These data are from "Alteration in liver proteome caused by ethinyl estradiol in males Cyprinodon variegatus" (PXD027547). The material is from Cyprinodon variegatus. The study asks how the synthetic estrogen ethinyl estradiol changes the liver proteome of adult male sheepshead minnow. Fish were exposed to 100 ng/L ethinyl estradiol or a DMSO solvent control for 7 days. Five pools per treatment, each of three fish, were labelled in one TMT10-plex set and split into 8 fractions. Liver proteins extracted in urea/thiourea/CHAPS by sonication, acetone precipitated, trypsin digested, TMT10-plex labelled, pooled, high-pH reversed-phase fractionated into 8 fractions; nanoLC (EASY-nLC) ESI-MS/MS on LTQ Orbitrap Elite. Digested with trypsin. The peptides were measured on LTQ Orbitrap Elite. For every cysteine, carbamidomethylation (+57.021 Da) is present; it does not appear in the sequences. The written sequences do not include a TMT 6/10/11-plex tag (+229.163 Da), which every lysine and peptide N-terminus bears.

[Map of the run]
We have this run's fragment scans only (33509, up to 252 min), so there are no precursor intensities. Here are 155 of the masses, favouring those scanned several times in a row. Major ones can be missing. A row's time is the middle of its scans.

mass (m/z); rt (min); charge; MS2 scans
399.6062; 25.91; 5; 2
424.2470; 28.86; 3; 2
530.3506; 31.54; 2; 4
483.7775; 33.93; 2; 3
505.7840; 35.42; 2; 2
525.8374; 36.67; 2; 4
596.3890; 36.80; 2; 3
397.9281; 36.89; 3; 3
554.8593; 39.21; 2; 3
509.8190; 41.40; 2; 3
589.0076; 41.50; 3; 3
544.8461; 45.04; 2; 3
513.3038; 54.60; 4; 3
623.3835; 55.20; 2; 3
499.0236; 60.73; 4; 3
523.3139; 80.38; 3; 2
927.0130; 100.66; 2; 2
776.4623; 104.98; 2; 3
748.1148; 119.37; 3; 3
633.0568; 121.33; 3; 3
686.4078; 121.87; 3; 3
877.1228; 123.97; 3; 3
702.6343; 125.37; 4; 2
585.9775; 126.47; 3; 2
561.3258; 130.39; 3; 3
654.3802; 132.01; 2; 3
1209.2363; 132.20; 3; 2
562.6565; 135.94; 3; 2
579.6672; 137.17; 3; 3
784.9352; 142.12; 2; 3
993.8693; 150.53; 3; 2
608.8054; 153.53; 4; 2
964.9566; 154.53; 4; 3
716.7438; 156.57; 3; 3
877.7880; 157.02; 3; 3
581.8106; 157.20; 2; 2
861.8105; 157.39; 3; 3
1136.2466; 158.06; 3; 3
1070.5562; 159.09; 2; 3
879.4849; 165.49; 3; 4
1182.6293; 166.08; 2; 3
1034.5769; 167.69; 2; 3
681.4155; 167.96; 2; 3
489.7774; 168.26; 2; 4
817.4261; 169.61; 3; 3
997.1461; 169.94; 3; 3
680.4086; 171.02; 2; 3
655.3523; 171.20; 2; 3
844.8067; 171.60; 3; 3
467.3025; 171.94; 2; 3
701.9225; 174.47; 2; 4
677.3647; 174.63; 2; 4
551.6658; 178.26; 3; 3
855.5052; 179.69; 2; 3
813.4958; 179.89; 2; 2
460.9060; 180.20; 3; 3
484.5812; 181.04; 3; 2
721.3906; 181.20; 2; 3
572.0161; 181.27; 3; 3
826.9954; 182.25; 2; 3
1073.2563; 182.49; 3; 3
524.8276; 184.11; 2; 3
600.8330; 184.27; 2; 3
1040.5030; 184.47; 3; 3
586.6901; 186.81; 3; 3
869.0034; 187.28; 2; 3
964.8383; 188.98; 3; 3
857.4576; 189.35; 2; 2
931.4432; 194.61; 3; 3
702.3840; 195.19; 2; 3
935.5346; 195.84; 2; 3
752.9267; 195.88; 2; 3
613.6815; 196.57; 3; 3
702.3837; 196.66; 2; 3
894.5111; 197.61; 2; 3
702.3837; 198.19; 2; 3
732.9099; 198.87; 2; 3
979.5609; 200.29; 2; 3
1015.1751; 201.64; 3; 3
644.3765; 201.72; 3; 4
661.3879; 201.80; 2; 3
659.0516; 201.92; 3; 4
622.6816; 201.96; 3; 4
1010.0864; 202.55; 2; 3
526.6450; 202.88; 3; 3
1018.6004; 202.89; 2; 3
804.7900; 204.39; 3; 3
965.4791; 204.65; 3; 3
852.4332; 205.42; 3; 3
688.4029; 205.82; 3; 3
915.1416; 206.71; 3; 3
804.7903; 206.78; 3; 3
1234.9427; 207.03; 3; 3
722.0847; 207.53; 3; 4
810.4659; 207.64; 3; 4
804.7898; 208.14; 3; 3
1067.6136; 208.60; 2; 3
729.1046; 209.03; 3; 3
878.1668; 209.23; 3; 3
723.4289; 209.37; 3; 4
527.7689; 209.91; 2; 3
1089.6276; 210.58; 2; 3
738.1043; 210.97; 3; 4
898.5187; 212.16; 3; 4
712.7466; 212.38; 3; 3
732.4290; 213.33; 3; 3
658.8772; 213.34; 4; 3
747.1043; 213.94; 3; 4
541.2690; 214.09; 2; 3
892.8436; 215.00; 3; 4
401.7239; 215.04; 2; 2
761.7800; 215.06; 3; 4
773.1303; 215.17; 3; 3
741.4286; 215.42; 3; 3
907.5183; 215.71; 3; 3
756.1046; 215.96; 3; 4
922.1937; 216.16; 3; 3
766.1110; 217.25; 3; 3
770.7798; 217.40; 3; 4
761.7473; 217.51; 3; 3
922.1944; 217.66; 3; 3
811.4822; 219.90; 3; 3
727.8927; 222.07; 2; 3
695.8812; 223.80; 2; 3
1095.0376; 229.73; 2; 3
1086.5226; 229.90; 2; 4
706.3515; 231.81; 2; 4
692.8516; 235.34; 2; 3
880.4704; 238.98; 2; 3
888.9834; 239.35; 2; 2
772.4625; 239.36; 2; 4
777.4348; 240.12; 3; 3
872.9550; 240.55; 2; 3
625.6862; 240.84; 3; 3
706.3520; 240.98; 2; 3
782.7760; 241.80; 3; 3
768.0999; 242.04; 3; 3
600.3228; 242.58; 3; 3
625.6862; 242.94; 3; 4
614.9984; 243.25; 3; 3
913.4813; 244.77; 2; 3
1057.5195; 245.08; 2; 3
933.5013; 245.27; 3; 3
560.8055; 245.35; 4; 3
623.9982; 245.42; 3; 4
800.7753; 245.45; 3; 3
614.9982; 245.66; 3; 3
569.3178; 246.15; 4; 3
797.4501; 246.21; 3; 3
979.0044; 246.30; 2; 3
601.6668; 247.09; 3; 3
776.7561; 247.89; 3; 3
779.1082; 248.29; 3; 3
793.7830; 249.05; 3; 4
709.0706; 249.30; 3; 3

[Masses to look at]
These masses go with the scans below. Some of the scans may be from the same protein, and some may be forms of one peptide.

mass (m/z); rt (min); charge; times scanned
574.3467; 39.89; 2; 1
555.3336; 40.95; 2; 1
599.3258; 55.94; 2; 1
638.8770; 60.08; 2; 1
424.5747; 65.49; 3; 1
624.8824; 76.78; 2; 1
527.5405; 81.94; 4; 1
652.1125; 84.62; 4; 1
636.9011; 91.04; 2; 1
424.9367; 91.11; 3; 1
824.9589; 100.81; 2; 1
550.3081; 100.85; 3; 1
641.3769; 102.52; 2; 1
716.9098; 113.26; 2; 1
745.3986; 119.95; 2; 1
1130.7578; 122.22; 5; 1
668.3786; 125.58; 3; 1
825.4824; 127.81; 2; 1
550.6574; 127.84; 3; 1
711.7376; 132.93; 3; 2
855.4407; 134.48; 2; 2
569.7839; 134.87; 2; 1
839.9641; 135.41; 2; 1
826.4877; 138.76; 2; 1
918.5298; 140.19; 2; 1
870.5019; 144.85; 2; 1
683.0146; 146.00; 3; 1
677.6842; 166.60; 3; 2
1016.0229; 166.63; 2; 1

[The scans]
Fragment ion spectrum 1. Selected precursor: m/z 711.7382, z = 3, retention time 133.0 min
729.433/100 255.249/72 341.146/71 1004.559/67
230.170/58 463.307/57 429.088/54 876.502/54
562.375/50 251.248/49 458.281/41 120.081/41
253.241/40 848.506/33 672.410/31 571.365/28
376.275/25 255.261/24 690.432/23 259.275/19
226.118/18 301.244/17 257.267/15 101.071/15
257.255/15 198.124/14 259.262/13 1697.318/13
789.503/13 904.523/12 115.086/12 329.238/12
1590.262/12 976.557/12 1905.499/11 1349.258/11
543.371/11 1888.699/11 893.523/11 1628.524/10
Peak identities:
y1 +K 376.28
y2 +S 463.31
y3 +V 562.38
y4 +Q 690.43
y5 +V 789.50
y6 +D 904.52
b1 +V 329.24
b2 +E 458.28
b3 +L 571.37
b4 +T 672.41
b5 +G 729.43
b6 +F 876.50
b7 +Q 1004.56
a1 301.24
a3 543.37
a6 848.51
QP-CO internal 198.12
QP internal 226.12
PQD internal 341.15
imm Q 101.07
imm F 120.08
cleaved tag 230.17
Ranked matches:
#1 VELTGFQPQDVQVSK - very high, 99%
Source protein: Ubiquinol-cytochrome c reductase core protein 2b (A0A3Q2DA38)

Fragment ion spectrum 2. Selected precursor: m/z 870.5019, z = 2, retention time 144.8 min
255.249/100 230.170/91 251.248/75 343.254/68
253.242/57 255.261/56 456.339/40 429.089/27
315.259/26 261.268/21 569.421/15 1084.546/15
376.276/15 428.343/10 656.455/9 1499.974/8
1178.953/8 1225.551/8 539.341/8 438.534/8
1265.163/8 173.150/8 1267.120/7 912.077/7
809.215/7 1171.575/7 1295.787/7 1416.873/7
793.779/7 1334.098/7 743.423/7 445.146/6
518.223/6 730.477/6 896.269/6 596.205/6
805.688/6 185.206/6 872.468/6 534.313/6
Peak identities:
y1 +K 376.28
y2 +Y 539.34
y4 +GF 743.42
y5 +E 872.47
y7 +PD 1084.55
y8 +S 1171.58
b1 +L 343.25
b2 +I 456.34
b3 +I 569.42
b4 +S 656.46
a1 315.26
a2 428.34
cleaved tag 230.17
Ranked matches:
#1 LIISPDEGFYK - very high, 99%
Source protein: NEDD8-conjugating enzyme UBC12 (A0A3Q2CWW1)

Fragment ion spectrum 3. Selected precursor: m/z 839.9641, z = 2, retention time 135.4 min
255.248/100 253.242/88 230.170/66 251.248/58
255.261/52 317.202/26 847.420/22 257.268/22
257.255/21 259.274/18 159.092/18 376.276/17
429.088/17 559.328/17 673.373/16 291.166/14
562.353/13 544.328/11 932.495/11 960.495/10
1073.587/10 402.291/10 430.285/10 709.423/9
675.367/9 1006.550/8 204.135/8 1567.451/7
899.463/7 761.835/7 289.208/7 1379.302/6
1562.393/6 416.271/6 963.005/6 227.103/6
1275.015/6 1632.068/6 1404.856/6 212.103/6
Peak identities:
y1 +K 376.28
y2 +W 562.35
y3 +F 709.42
y6 +PEA 1006.55
b1 +S 317.20
b2 +L 430.29
b3 +E 559.33
b4 +N 673.37
b6 +PE 899.46
a1 289.21
a2 402.29
imm W 159.09
cleaved tag 230.17
Ranked matches:
#1 SLENPEAFWK - very high, 99%
Source protein: Acetyl-coenzyme A synthetase (A0A3Q2CCA5)

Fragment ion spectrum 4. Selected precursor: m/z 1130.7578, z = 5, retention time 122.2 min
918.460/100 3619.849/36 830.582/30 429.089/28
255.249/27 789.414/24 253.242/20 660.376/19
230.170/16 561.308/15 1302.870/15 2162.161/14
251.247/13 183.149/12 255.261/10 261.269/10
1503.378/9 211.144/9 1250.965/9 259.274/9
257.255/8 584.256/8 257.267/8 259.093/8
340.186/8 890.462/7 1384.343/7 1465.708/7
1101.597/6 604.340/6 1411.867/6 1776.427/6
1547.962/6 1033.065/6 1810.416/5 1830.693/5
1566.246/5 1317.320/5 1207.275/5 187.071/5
Peak identities:
y3 +KPK 830.58
y5 +KD 1302.87
y12 2162.16
y23 3619.85
y23++ 1810.42
y23+++ 1207.28
b3 +TET 561.31
b4 +V 660.38
b5 +E 789.41
b6 +E 918.46
a6 890.46
PI-CO internal 183.15
DA internal 187.07
PI internal 211.14
EE internal 259.09
EPI internal 340.19
PIEED internal 584.26
cleaved tag 230.17
Ranked matches:
#1 TETVEEPIEEDAEAEEPEKEATEDEAEVEEEEEDKDKPK - low, 60%
Source protein: Endoplasmin (A0A3Q2FP25), if the peptide is right

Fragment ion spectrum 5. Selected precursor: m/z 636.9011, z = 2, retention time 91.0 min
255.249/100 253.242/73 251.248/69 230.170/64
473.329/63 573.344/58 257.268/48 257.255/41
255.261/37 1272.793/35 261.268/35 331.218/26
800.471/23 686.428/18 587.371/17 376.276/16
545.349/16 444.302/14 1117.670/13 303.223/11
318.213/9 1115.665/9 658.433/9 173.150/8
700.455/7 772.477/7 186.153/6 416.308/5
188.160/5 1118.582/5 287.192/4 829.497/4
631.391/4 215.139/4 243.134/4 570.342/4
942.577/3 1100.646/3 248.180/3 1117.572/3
Peak identities:
y1 +K 376.28
y2 +P 473.33
y3 +N 587.37
y4 +I 700.46
y5 +E 829.50
y6 +L 942.58
b1 +T 331.22
b2 +L 444.30
b3 +E 573.34
b4 +I 686.43
b5 +N 800.47
y3-NH3 570.34
a1 303.22
a2 416.31
a3 545.35
a4 658.43
a5 772.48
prec 1272.79
cleaved tag 230.17
Ranked matches:
#1 TLEINPK - very high, 99%
Source protein: Endoplasmin (A0A3Q2FP25)

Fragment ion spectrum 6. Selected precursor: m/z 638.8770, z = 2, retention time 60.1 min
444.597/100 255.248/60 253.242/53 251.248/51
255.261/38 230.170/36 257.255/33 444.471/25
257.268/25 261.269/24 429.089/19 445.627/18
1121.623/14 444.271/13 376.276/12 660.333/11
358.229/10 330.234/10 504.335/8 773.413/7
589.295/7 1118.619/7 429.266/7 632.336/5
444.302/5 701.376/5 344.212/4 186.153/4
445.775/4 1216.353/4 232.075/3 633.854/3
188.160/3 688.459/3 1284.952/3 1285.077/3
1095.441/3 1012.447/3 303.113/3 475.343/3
Peak identities:
y1 +K 376.28
y2 +Q 504.34
y4 +AI 688.46
b1 +Q 358.23
b2 +A 429.27
b3 +C 589.30
b4 +A 660.33
b5 +I 773.41
a1 330.23
a4 632.34
cleaved tag 230.17
Ranked matches:
#1 QACAIQK - high, 90%
Source protein: C-x(9)-C motif containing 4 homolog (S. cerevisiae) (A0A3Q2E5D0)

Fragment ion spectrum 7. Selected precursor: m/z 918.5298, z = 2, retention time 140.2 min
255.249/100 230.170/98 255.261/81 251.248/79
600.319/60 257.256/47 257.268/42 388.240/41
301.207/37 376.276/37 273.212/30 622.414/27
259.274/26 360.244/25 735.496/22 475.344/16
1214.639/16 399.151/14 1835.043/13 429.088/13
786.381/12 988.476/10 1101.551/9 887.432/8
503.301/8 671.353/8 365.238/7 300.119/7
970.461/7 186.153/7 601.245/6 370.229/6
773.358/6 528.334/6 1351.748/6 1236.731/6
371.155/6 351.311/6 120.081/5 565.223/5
Peak identities:
y1 +K 376.28
y2 +V 475.34
y3 +F 622.41
y4 +L 735.50
y9 1236.73
y10 +N(deam) 1351.75
b1 +A 301.21
b2 +S 388.24
b4 +PN(deam) 600.32
b5 +A 671.35
b6 +D 786.38
b7 +T 887.43
b8 +T 988.48
b9 +I 1101.55
b10 +L 1214.64
b2-H2O 370.23
b8-H2O 970.46
a1 273.21
a2 360.24
SPN(deam) internal 300.12
SPN(deam)A internal 371.16
PN(deam)AD internal 399.15
PN(deam)ADTT internal 601.25
imm F 120.08
cleaved tag 230.17
Ranked matches:
#1 ASPN(deam)ADTTILFVK - very high, 98%
Source protein: Translocon-associated protein subunit alpha (A0A3Q2CWU8)

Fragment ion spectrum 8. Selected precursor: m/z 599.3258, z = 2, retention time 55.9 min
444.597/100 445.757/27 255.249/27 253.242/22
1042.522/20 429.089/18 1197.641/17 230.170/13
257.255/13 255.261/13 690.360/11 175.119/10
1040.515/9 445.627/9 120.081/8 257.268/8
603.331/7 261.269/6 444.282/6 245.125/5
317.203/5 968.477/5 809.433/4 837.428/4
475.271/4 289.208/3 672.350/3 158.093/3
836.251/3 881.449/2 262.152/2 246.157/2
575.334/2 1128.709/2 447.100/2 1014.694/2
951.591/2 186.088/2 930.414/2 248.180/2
Peak identities:
y1 +R 175.12
y2 +S 262.15
y8 881.45
b1 +S 317.20
b3 +TG 475.27
b4 +Q 603.33
b5 +S 690.36
b6 +F 837.43
y1-NH3 158.09
y2-NH3 245.13
b5-H2O 672.35
a1 289.21
a4 575.33
a6 809.43
prec 1197.64
imm F 120.08
cleaved tag 230.17
Ranked matches:
#1 STGQSFVSR - very high, 99%
Source protein: Solute carrier family 16 member 7 (A0A3Q2CD39)

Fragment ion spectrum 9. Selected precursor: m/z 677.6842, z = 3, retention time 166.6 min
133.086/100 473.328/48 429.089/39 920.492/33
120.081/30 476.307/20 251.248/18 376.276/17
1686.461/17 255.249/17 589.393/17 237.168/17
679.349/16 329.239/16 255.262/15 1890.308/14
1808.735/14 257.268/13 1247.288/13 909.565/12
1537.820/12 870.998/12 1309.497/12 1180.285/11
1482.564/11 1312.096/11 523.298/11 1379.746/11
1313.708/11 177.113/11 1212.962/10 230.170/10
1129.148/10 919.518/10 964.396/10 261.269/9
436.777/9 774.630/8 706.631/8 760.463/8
Peak identities:
y1 +K 376.28
y2 +P 473.33
y2++ 237.17
b1 +V 329.24
b2 +F 476.31
b3 +I 589.39
b6 +TDD 920.49
imm F 120.08
cleaved tag 230.17
Ranked matches:
#1 VFITDDFNDMMPK - very high, 99%
Source protein: Endoplasmin (A0A3Q2FP25)

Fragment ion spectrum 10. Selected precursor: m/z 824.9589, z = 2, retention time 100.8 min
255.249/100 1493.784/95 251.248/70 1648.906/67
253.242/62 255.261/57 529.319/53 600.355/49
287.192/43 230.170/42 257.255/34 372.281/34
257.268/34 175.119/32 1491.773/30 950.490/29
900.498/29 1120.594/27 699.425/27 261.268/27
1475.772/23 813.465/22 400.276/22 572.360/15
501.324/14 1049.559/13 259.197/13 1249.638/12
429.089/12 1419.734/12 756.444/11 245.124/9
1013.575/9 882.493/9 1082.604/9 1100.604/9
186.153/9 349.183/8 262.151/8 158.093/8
Peak identities:
y1 +R 175.12
y2 +S 262.15
y3 +S 349.18
y10 950.49
y11 +V 1049.56
y12 +A 1120.59
y13 +E 1249.64
b1 +G 287.19
b2 +I 400.28
b3 +E 529.32
b4 +A 600.36
b5 +V 699.43
b6 +G 756.44
b7 +G 813.47
b8 +S 900.50
b9 +L 1013.58
y1-NH3 158.09
y2-NH3 245.12
b8-H2O 882.49
b10-H2O 1082.60
a1 259.20
a2 372.28
a3 501.32
a4 572.36
prec 1648.91
cleaved tag 230.17
Ranked matches:
#1 GIEAVGGSLSVTSSR - very high, 99%
Source protein: Ubiquinol-cytochrome c reductase core protein 2b (A0A3Q2DA38)

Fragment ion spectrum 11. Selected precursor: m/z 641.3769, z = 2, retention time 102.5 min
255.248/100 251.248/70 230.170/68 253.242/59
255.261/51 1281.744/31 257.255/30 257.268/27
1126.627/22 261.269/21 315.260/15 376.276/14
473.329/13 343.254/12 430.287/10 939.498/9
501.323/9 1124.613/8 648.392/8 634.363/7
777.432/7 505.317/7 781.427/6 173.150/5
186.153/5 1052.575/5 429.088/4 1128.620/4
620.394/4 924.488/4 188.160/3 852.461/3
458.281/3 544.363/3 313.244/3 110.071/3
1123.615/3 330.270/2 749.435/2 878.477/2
Peak identities:
y1 +K 376.28
y2 +E 505.32
y3 +E 634.36
y4 +F 781.43
y5 +A 852.46
y6 +S 939.50
b1 +L 343.25
b2 +S 430.29
b3 +A 501.32
b4 +F 648.39
b5 +E 777.43
a1 315.26
a3 473.33
a4 620.39
a5 749.44
prec 1281.74
cleaved tag 230.17
Ranked matches:
#1 LSAFEEK - low, 40%
#2 SLAFEEK - very low, 35%
Two adjacent residues could be the other way round.

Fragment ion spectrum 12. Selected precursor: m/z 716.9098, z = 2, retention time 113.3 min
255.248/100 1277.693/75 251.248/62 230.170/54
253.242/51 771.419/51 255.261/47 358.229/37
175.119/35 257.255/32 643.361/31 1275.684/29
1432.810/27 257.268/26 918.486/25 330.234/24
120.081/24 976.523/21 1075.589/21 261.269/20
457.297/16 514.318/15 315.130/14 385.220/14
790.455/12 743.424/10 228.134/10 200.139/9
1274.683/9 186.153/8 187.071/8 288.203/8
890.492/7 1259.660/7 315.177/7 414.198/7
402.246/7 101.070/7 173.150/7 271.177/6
Peak identities:
y1 +R 175.12
y2 +I 288.20
y3 +N 402.25
y6 +QFL 790.46
y8 +GE 976.52
y9 +V 1075.59
b1 +Q 358.23
b2 +V 457.30
b3 +G 514.32
b4 +E 643.36
b5 +Q 771.42
b6 +F 918.49
y2-NH3 271.18
y3-NH3 385.22
a1 330.23
a5 743.42
a6 890.49
prec 1432.81
GEQ internal 315.13
VGEQ internal 414.20
imm Q 101.07
imm F 120.08
cleaved tag 230.17
Ranked matches:
#1 QVGEQFLNIR - very high, 99%
Source protein: Ubiquinol-cytochrome c reductase core protein 2b (A0A3Q2DA38)

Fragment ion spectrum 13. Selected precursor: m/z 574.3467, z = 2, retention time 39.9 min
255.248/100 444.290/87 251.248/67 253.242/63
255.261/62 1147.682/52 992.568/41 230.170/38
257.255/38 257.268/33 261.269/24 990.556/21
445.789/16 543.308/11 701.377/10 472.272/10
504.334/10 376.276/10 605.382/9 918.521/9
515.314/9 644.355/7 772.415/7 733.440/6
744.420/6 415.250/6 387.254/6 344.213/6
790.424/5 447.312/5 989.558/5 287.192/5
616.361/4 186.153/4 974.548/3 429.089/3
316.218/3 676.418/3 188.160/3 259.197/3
Peak identities:
y1 +K 376.28
y2 +A 447.31
y3 +G 504.33
y4 +T 605.38
y5 +A 676.42
y6 +G 733.44
b1 +G 287.19
b2 +G 344.21
b3 +A 415.25
b4 +G 472.27
b5 +A 543.31
b6 +T 644.36
b7 +G 701.38
b8 +A 772.42
a1 259.20
a2 316.22
a3 387.25
a5 515.31
a6 616.36
a8 744.42
prec 1147.68
cleaved tag 230.17
Ranked matches:
#1 GGAGATGAK - high, 90%
Source protein: Ubiquinol-cytochrome c reductase core protein 2b (A0A3Q2DA38)

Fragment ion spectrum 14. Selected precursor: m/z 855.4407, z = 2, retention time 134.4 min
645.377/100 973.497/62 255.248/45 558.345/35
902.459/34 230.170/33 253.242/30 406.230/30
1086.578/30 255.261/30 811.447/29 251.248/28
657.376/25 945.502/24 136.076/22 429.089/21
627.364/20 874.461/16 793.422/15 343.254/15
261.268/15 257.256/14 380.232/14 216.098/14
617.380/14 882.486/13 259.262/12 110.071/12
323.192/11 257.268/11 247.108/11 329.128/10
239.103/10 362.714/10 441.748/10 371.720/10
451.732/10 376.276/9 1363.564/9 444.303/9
Peak identities:
y2 +YG 239.10
b1 +L 343.25
b2 +T 444.30
b3 +N 558.35
b4 +S 645.38
b6 +PC 902.46
b7 +A 973.50
b8 +L 1086.58
b4-H2O 627.36
a4 617.38
a6 874.46
a7 945.50
PCA internal 329.13
imm Y 136.08
cleaved tag 230.17
Ranked matches:
#1 LTNSPCALVASQYG - very high, 99%
Source protein: Endoplasmin (A0A3Q2FP25)

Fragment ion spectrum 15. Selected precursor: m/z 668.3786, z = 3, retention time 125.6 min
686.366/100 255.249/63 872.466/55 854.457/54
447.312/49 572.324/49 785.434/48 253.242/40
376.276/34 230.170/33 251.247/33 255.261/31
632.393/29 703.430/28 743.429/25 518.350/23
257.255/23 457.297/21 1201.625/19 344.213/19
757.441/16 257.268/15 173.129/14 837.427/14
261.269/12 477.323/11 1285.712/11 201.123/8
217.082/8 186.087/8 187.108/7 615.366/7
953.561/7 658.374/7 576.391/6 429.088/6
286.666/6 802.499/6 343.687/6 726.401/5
Peak identities:
y1 +K 376.28
y2 +A 447.31
y3 +A 518.35
y4 +N 632.39
y5 +A 703.43
y6 +V 802.50
b1 +N 344.21
b2 +I 457.30
b3 +D 572.32
b4 +N 686.37
b5 +V 785.43
b6 +S 872.47
b9 +LTD 1201.63
y4-NH3 615.37
b6-H2O 854.46
a4 658.37
a5 757.44
SL-CO internal 173.13
AN internal 186.09
VS internal 187.11
SL internal 201.12
TD internal 217.08
cleaved tag 230.17
Ranked matches:
#1 NIDNVSLTDVANAAK - very high, 99%
Source protein: Ubiquinol-cytochrome c reductase core protein 2b (A0A3Q2DA38)

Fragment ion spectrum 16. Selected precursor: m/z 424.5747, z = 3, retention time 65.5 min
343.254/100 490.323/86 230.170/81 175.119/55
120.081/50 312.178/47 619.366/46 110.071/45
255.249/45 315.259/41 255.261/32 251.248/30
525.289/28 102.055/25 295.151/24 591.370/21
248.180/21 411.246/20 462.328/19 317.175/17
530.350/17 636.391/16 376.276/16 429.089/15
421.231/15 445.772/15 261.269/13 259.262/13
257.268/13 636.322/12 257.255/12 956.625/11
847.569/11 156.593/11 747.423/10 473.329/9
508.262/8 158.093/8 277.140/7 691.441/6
Peak identities:
y1 +R 175.12
y2 +H 312.18
y2++ 156.59
y3 +V 411.25
y4 +N 525.29
b1 +L 343.25
b2 +F 490.32
b3 +E 619.37
b4 +Q 747.42
y1-NH3 158.09
y2-NH3 295.15
y4-NH3 508.26
y5-NH3 636.32
a1 315.26
a2 462.33
a3 591.37
imm E 102.06
imm H 110.07
imm F 120.08
cleaved tag 230.17
Ranked matches:
#1 LFEQNVHR - very high, 99%
Source protein: NEDD8-conjugating enzyme UBC12 (A0A3Q2CWW1)

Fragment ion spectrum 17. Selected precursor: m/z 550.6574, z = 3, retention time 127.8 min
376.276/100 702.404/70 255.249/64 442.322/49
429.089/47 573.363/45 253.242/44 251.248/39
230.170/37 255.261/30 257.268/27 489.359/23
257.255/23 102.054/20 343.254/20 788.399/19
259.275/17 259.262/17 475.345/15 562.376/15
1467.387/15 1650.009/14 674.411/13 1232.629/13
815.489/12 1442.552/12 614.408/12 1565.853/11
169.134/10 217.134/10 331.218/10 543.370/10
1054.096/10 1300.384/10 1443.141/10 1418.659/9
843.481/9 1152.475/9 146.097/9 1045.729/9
Peak identities:
y1 +K 376.28
y2 +V 475.35
y3 +S 562.38
b1 +L 343.25
b2 +V 442.32
b3 +M 573.36
b4 +E 702.40
b5 +L 815.49
a4 674.41
imm E 102.05
cleaved tag 230.17
Ranked matches:
#1 LVMELSGESVK - very high, 99%
Source protein: NADH dehydrogenase [ubiquinone] iron-sulfur protein 2, mitochondrial (A0A3Q2DY08)

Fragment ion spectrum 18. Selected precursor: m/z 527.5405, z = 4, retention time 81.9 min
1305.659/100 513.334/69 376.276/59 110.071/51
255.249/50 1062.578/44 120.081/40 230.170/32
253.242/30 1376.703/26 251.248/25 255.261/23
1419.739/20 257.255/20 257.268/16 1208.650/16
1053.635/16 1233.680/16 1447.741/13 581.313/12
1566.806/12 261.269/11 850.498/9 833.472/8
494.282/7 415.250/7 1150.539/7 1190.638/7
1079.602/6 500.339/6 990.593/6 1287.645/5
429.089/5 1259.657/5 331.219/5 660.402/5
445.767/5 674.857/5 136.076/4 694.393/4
Peak identities:
y1 +K 376.28
y2 +H 513.33
y3 +F 660.40
b1 +T 331.22
b2 +Y 494.28
b3 +S 581.31
b4 +I 694.39
b5 +R 850.50
b7 +PD 1062.58
b8 +Q 1190.64
b9 +N(deam) 1305.66
b10 +A 1376.70
b11 +A 1447.74
b5-NH3 833.47
b9-H2O 1287.65
a11 1419.74
imm H 110.07
imm F 120.08
imm Y 136.08
cleaved tag 230.17
Ranked matches:
#1 TYSIRPDQN(deam)AAFHK - very high, 98%
Source protein: Nipsnap homolog 3A (C. elegans) (A0A3Q2DSA3)

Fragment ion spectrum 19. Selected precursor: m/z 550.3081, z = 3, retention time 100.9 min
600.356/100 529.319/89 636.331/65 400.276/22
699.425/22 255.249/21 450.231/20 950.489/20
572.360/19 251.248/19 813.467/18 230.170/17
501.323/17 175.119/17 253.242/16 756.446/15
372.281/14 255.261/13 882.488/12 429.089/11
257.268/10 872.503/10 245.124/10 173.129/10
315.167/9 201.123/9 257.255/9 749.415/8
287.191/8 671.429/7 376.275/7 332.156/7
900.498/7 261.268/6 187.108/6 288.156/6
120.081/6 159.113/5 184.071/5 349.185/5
Same neutral mass as scan 10, in a different charge state and at about the same time. The peaks in common include scan 10's b4, b5, b6, b7, b8, y1, y3 and y10.
Peak identities:
y1 +R 175.12
y3 +SS 349.19
y4 +T 450.23
y6 +SV 636.33
y7 +L 749.42
y10 +GGS 950.49
b1 +G 287.19
b2 +I 400.28
b3 +E 529.32
b4 +A 600.36
b5 +V 699.43
b6 +G 756.45
b7 +G 813.47
b8 +S 900.50
y2-NH3 245.12
y3-NH3 332.16
b8-H2O 882.49
a2 372.28
a3 501.32
a4 572.36
a5 671.43
a8 872.50
SV-CO internal 159.11
SL-CO internal 173.13
SV internal 187.11
SL internal 201.12
SLS internal 288.16
GGSL internal 315.17
cleaved tag 230.17
Ranked matches:
#1 GIEAVGGSLSVTSSR - very high, 99%
Source protein: Ubiquinol-cytochrome c reductase core protein 2b (A0A3Q2DA38)

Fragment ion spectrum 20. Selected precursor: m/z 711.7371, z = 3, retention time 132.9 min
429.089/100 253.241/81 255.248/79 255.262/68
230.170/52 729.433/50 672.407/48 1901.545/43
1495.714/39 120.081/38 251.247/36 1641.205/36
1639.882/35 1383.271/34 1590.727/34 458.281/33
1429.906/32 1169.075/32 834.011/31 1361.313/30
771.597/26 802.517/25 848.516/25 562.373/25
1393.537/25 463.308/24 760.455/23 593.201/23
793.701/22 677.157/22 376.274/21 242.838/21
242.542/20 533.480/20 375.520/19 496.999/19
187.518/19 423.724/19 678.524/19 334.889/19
Same precursor as scan 1 and at about the same time. Recurring here: that scan's b2, b4, b5, y1, y2 and y3.
Peak identities:
y1 +K 376.27
y2 +S 463.31
y3 +V 562.37
b2 +VE 458.28
b4 +LT 672.41
b5 +G 729.43
imm F 120.08
cleaved tag 230.17
Ranked matches:
#1 VELTGFQPQDVQVSK - high, 90%
Source protein: Ubiquinol-cytochrome c reductase core protein 2b (A0A3Q2DA38)

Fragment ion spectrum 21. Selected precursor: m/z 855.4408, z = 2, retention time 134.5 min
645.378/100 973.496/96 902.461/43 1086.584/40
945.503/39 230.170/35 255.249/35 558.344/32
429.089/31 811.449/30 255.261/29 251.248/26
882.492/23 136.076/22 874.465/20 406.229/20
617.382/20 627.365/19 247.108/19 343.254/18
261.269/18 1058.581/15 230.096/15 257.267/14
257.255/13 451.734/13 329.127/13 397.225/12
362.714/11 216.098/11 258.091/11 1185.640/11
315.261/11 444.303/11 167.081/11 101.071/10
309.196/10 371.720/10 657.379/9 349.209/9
Same precursor as scan 14 and at about the same time. The peaks in common include that scan's b1, b2, b3, b4, b6, b7 and b8.
Peak identities:
b1 +L 343.25
b2 +T 444.30
b3 +N 558.34
b4 +S 645.38
b6 +PC 902.46
b7 +A 973.50
b8 +L 1086.58
b9 +V 1185.64
b4-H2O 627.37
a1 315.26
a4 617.38
a6 874.47
a7 945.50
a8 1058.58
TN internal 216.10
PC-CO internal 230.10
PC internal 258.09
PCA internal 329.13
imm Q 101.07
imm Y 136.08
cleaved tag 230.17
Ranked matches:
#1 LTNSPCALVASQYG - very high, 99%
Source protein: Endoplasmin (A0A3Q2FP25)

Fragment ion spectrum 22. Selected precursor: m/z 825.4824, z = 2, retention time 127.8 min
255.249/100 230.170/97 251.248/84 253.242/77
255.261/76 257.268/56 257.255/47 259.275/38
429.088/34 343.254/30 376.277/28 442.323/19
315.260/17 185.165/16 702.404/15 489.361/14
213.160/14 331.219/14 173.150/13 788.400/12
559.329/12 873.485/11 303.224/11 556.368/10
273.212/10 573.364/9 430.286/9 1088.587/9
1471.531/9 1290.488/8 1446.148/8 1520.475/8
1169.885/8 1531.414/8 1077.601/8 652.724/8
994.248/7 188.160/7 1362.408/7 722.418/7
Same neutral mass as scan 17, in a different charge state and at about the same time. Recurring here: scan 17's b1, b2, b3, b4 and y1.
Peak identities:
y1 +K 376.28
y8 1077.60
b1 +L 343.25
b2 +V 442.32
b3 +M 573.36
b4 +E 702.40
b8 1088.59
a1 315.26
cleaved tag 230.17
Ranked matches:
#1 LVMELSGESVK - high, 90%
Source protein: NADH dehydrogenase [ubiquinone] iron-sulfur protein 2, mitochondrial (A0A3Q2DY08)

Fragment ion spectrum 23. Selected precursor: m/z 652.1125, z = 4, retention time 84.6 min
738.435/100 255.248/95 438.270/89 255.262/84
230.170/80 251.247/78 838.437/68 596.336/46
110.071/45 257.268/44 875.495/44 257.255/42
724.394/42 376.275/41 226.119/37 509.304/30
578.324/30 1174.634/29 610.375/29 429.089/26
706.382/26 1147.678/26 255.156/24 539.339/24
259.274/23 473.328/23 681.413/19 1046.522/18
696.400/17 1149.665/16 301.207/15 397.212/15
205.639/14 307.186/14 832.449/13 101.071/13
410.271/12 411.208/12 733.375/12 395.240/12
Peak identities:
y1 +K 376.28
y2 +Y 539.34
y3 +A 610.38
y4 +A 681.41
y5 +G 738.44
y6 +H 875.50
y9 +EGL 1174.63
b1 +A 301.21
b2 +H 438.27
b3 +A 509.30
b3++ 255.16
b4 +S 596.34
b5 +Q 724.39
b6 +N 838.44
b4-H2O 578.32
b5-H2O 706.38
b6-NH3++ 411.21
b8-NH3 1046.52
a2 410.27
a5 696.40
PQ internal 226.12
imm Q 101.07
imm H 110.07
cleaved tag 230.17
Ranked matches:
#1 AHASQNPQIGVVEGLHGAAYK - very high, 99%
Source protein: Ubiquinol-cytochrome c reductase core protein 2b (A0A3Q2DA38)

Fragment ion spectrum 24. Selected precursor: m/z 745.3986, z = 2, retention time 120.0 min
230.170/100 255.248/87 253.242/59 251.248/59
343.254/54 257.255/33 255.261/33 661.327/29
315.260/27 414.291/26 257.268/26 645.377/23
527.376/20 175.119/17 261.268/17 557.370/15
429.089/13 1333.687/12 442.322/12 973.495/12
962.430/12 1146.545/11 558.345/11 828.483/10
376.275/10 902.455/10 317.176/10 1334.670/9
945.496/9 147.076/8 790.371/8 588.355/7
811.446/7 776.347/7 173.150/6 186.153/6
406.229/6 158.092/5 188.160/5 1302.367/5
Against scan 14, this peptide measures about 220.08 Da lighter. Recurring here: that scan's b1, b3, b4, b6 and b7.
Peak identities:
y1 +Q 147.08
b1 +L 343.25
b3 +TN 558.35
b4 +S 645.38
b6 +PC 902.46
b7 +A 973.50
a1 315.26
cleaved tag 230.17
Ranked matches:
#1 LTNSPCALVASQ - very high, 99%
Source protein: Endoplasmin (A0A3Q2FP25)

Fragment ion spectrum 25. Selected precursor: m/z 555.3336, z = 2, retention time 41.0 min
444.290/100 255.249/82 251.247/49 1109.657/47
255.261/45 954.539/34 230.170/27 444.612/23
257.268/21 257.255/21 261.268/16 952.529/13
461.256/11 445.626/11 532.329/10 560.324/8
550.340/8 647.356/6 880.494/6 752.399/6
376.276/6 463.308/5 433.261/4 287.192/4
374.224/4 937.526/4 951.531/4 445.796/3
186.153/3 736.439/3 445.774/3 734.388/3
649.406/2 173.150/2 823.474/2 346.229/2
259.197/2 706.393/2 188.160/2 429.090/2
Peak identities:
y1 +K 376.28
y2 +S 463.31
y3 +S 550.34
y4 +V 649.41
y5 +S 736.44
y6 +S 823.47
b1 +G 287.19
b2 +S 374.22
b3 +S 461.26
b4 +V 560.32
b5 +S 647.36
b6 +S 734.39
y3-H2O 532.33
a1 259.20
a2 346.23
a3 433.26
a6 706.39
prec 1109.66
cleaved tag 230.17
Ranked matches:
#1 GSSVSSK - high, 90%
Source protein: Ubiquinol-cytochrome c reductase core protein 2b (A0A3Q2DA38)

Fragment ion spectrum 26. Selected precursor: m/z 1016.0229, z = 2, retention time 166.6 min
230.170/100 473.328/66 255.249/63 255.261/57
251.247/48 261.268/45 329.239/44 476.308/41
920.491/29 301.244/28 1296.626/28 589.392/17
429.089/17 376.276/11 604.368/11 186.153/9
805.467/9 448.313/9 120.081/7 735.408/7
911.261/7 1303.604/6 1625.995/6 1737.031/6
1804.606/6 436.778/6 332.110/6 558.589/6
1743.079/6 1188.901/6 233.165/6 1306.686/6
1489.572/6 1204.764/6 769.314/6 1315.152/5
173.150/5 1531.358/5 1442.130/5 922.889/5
Same neutral mass as scan 9, in a different charge state and at about the same time. Recurring here: scan 9's b1, b2, b3, b6, y1 and y2.
Peak identities:
y1 +K 376.28
y2 +P 473.33
y3 +M 604.37
y4 +M 735.41
b1 +V 329.24
b2 +F 476.31
b3 +I 589.39
b5 +TD 805.47
b6 +D 920.49
b9 +FND 1296.63
a1 301.24
a2 448.31
TDD internal 332.11
imm F 120.08
cleaved tag 230.17
Ranked matches:
#1 VFITDDFNDMMPK - very high, 99%
Source protein: Endoplasmin (A0A3Q2FP25)

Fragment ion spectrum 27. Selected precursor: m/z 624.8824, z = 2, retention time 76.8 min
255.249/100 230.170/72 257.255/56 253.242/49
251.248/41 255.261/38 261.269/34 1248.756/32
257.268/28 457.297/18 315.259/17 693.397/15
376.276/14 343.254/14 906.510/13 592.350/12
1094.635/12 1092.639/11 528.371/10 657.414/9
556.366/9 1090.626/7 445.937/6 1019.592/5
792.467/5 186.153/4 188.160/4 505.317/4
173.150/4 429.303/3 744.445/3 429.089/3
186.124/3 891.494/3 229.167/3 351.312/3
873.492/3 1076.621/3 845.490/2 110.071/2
Peak identities:
y1 +K 376.28
y2 +E 505.32
y3 +S 592.35
y4 +T 693.40
y5 +V 792.47
y6 +N 906.51
b1 +I 343.25
b2 +N 457.30
b3 +V 556.37
b4 +T 657.41
b5 +S 744.45
b6 +E 873.49
a1 315.26
a2 429.30
a3 528.37
a6 845.49
prec 1248.76
cleaved tag 230.17
Ranked matches:
#1 INVTSEK - very high, 99%
Source protein: Large ribosomal subunit protein eL22 (A0A3Q2GKV8)

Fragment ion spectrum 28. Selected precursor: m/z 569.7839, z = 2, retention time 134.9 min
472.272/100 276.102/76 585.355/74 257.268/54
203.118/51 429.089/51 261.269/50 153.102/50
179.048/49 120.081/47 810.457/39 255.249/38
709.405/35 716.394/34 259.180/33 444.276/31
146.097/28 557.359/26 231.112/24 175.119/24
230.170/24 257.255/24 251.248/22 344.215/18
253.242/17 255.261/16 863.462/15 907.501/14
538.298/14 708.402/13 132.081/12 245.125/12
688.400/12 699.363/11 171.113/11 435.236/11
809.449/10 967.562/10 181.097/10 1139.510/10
Peak identities:
y1 +C 179.05
y2 +P 276.10
b1 +N 344.22
b2 +Q 472.27
b3 +L 585.36
b4 +M 716.39
b5 +F 863.46
b4-NH3 699.36
a2 444.28
a3 557.36
a4 688.40
imm F 120.08
cleaved tag 230.17
Ranked matches:
#1 NQLMFPC - very high, 99%
Source protein: Nipsnap homolog 3A (C. elegans) (A0A3Q2DSA3)

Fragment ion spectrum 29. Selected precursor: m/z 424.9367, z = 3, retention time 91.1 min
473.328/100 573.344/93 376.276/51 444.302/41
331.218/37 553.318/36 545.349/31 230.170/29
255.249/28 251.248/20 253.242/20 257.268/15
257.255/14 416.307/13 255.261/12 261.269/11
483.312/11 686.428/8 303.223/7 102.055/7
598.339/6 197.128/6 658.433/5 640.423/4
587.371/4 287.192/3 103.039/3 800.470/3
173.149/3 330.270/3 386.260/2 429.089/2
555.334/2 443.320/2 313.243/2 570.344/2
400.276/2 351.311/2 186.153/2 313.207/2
Same neutral mass as scan 5, in a different charge state and at about the same time. Shared peaks include scan 5's b1, b2, b3, b4, b5, y1, y2 and y3.
Peak identities:
y1 +K 376.28
y2 +P 473.33
y3 +N 587.37
b1 +T 331.22
b2 +L 444.30
b3 +E 573.34
b4 +I 686.43
b5 +N 800.47
y3-NH3 570.34
b3-H2O 555.33
a1 303.22
a2 416.31
a3 545.35
a4 658.43
imm E 102.06
cleaved tag 230.17
Ranked matches:
#1 TLEINPK - very high, 98%
Source protein: Endoplasmin (A0A3Q2FP25)

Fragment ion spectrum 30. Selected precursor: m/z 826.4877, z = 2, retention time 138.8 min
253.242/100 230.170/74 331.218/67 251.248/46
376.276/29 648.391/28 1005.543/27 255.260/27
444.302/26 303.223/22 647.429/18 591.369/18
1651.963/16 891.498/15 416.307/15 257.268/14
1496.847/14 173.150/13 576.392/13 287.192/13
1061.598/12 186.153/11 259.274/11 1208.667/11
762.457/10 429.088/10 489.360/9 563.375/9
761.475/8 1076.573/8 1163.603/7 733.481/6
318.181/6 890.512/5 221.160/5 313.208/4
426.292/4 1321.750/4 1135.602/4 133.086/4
Peak identities:
y1 +K 376.28
y3 +LS 576.39
y4 +A 647.43
y5 +D 762.46
y10 1321.75
b1 +T 331.22
b6 890.51
b7 +D 1005.54
b8 +A 1076.57
a1 303.22
prec 1651.96
cleaved tag 230.17
Ranked matches:
#1 TFDALLDALSK - moderate, 70%
#2 TFDALLDASLK - very low, 5%
Two adjacent residues could be the other way round.
Source protein: RP1 axonemal microtubule associated (A0A3Q2CN61), if the peptide is right

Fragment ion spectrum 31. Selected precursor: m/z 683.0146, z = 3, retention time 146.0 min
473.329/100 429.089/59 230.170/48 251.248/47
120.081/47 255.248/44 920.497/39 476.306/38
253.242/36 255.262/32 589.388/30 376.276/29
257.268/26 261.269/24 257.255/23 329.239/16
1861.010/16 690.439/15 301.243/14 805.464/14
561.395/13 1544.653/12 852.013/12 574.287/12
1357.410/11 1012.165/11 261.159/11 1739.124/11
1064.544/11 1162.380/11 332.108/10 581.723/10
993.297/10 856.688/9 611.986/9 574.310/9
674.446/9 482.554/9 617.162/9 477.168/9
Relative to scan 26, the neutral mass is about 15.99 Da heavier. Recurring here: that scan's b1, b2, b3, b5, b6, y1 and y2.
Peak identities:
y1 +K 376.28
y2 +P 473.33
b1 +V 329.24
b2 +F 476.31
b3 +I 589.39
b4 +T 690.44
b5 +D 805.46
b6 +D 920.50
a1 301.24
a3 561.40
TDD internal 332.11
imm F 120.08
cleaved tag 230.17
Ranked matches:
#1 VFITDDFNDM(ox)MPK - low, 50%
#2 VFITDDFNDMM(ox)PK - low, 45%
Localization is not certain.
Source protein: Endoplasmin (A0A3Q2FP25)

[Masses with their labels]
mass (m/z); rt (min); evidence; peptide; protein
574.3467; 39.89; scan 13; GGAGATGAK; Ubiquinol-cytochrome c reductase core protein 2b (A0A3Q2DA38)
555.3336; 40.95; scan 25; GSSVSSK; Ubiquinol-cytochrome c reductase core protein 2b (A0A3Q2DA38)
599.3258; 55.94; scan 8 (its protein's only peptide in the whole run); STGQSFVSR; Solute carrier family 16 member 7 (A0A3Q2CD39) (rests on one peptide)
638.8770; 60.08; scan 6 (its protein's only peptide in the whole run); QACAIQK; C-x(9)-C motif containing 4 homolog (S. cerevisiae) (A0A3Q2E5D0) (rests on one peptide)
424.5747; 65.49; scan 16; LFEQNVHR; NEDD8-conjugating enzyme UBC12 (A0A3Q2CWW1)
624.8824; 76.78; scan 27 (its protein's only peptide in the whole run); INVTSEK; Large ribosomal subunit protein eL22 (A0A3Q2GKV8) (rests on one peptide)
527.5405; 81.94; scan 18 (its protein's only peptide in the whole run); TYSIRPDQN(deam)AAFHK; Nipsnap homolog 3A (C. elegans) (A0A3Q2DSA3) (rests on one peptide)
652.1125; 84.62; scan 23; AHASQNPQIGVVEGLHGAAYK; Ubiquinol-cytochrome c reductase core protein 2b (A0A3Q2DA38)
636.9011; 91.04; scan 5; TLEINPK; Endoplasmin (A0A3Q2FP25)
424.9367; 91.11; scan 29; TLEINPK; Endoplasmin (A0A3Q2FP25)
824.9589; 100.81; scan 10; GIEAVGGSLSVTSSR; Ubiquinol-cytochrome c reductase core protein 2b (A0A3Q2DA38)
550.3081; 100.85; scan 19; GIEAVGGSLSVTSSR; Ubiquinol-cytochrome c reductase core protein 2b (A0A3Q2DA38)
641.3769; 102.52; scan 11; LSAFEEK (only a guess); -
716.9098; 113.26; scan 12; QVGEQFLNIR; Ubiquinol-cytochrome c reductase core protein 2b (A0A3Q2DA38)
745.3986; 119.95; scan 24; LTNSPCALVASQ; Endoplasmin (A0A3Q2FP25)
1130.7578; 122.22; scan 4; TETVEEPIEEDAEAEEPEKEATEDEAEVEEEEEDKDKPK (uncertain); Endoplasmin (A0A3Q2FP25), if the peptide is right
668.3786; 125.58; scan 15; NIDNVSLTDVANAAK; Ubiquinol-cytochrome c reductase core protein 2b (A0A3Q2DA38)
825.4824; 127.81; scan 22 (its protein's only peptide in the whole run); LVMELSGESVK; NADH dehydrogenase [ubiquinone] iron-sulfur protein 2, mitochondrial (A0A3Q2DY08) (rests on one peptide)
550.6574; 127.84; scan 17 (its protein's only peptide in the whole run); LVMELSGESVK; NADH dehydrogenase [ubiquinone] iron-sulfur protein 2, mitochondrial (A0A3Q2DY08) (rests on one peptide)
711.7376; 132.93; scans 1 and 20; VELTGFQPQDVQVSK; Ubiquinol-cytochrome c reductase core protein 2b (A0A3Q2DA38)
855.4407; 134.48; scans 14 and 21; LTNSPCALVASQYG; Endoplasmin (A0A3Q2FP25)
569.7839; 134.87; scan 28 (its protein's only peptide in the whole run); NQLMFPC; Nipsnap homolog 3A (C. elegans) (A0A3Q2DSA3) (rests on one peptide)
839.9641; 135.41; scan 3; SLENPEAFWK; Acetyl-coenzyme A synthetase (A0A3Q2CCA5)
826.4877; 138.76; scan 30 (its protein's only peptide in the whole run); TFDALLDALSK (uncertain); RP1 axonemal microtubule associated (A0A3Q2CN61), if the peptide is right (rests on one peptide)
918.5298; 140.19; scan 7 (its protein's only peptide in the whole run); ASPN(deam)ADTTILFVK; Translocon-associated protein subunit alpha (A0A3Q2CWU8) (rests on one peptide)
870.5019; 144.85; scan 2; LIISPDEGFYK; NEDD8-conjugating enzyme UBC12 (A0A3Q2CWW1)
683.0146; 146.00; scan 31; VFITDDFNDM(ox)MPK (site uncertain); Endoplasmin (A0A3Q2FP25)
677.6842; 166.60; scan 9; VFITDDFNDMMPK; Endoplasmin (A0A3Q2FP25)
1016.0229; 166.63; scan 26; VFITDDFNDMMPK; Endoplasmin (A0A3Q2FP25)

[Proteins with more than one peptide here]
- Scans 1, 10, 12, 13, 15, 19, 20, 23 and 25: 7 peptides of Ubiquinol-cytochrome c reductase core protein 2b (A0A3Q2DA38). These scans cover residues 23-37, 97-111, 158-178, 227-245, 297-303 and 410-424 of its 448 residues.
- Scans 2 and 16: 2 peptides of NEDD8-conjugating enzyme UBC12 (A0A3Q2CWW1). These scans cover residues 64-74 and 161-168 of its 185 residues.
- Scans 5, 9, 14, 21, 24, 26, 29 and 31: 4 peptides of Endoplasmin (A0A3Q2FP25). These scans cover residues 418-430, 642-655 and 686-692 of its 796 residues. Scan 4 may belong here too.
- Scans 18 and 28: 2 peptides of Nipsnap homolog 3A (C. elegans) (A0A3Q2DSA3). These scans cover residues 44-57 and 238-244 of its 250 residues.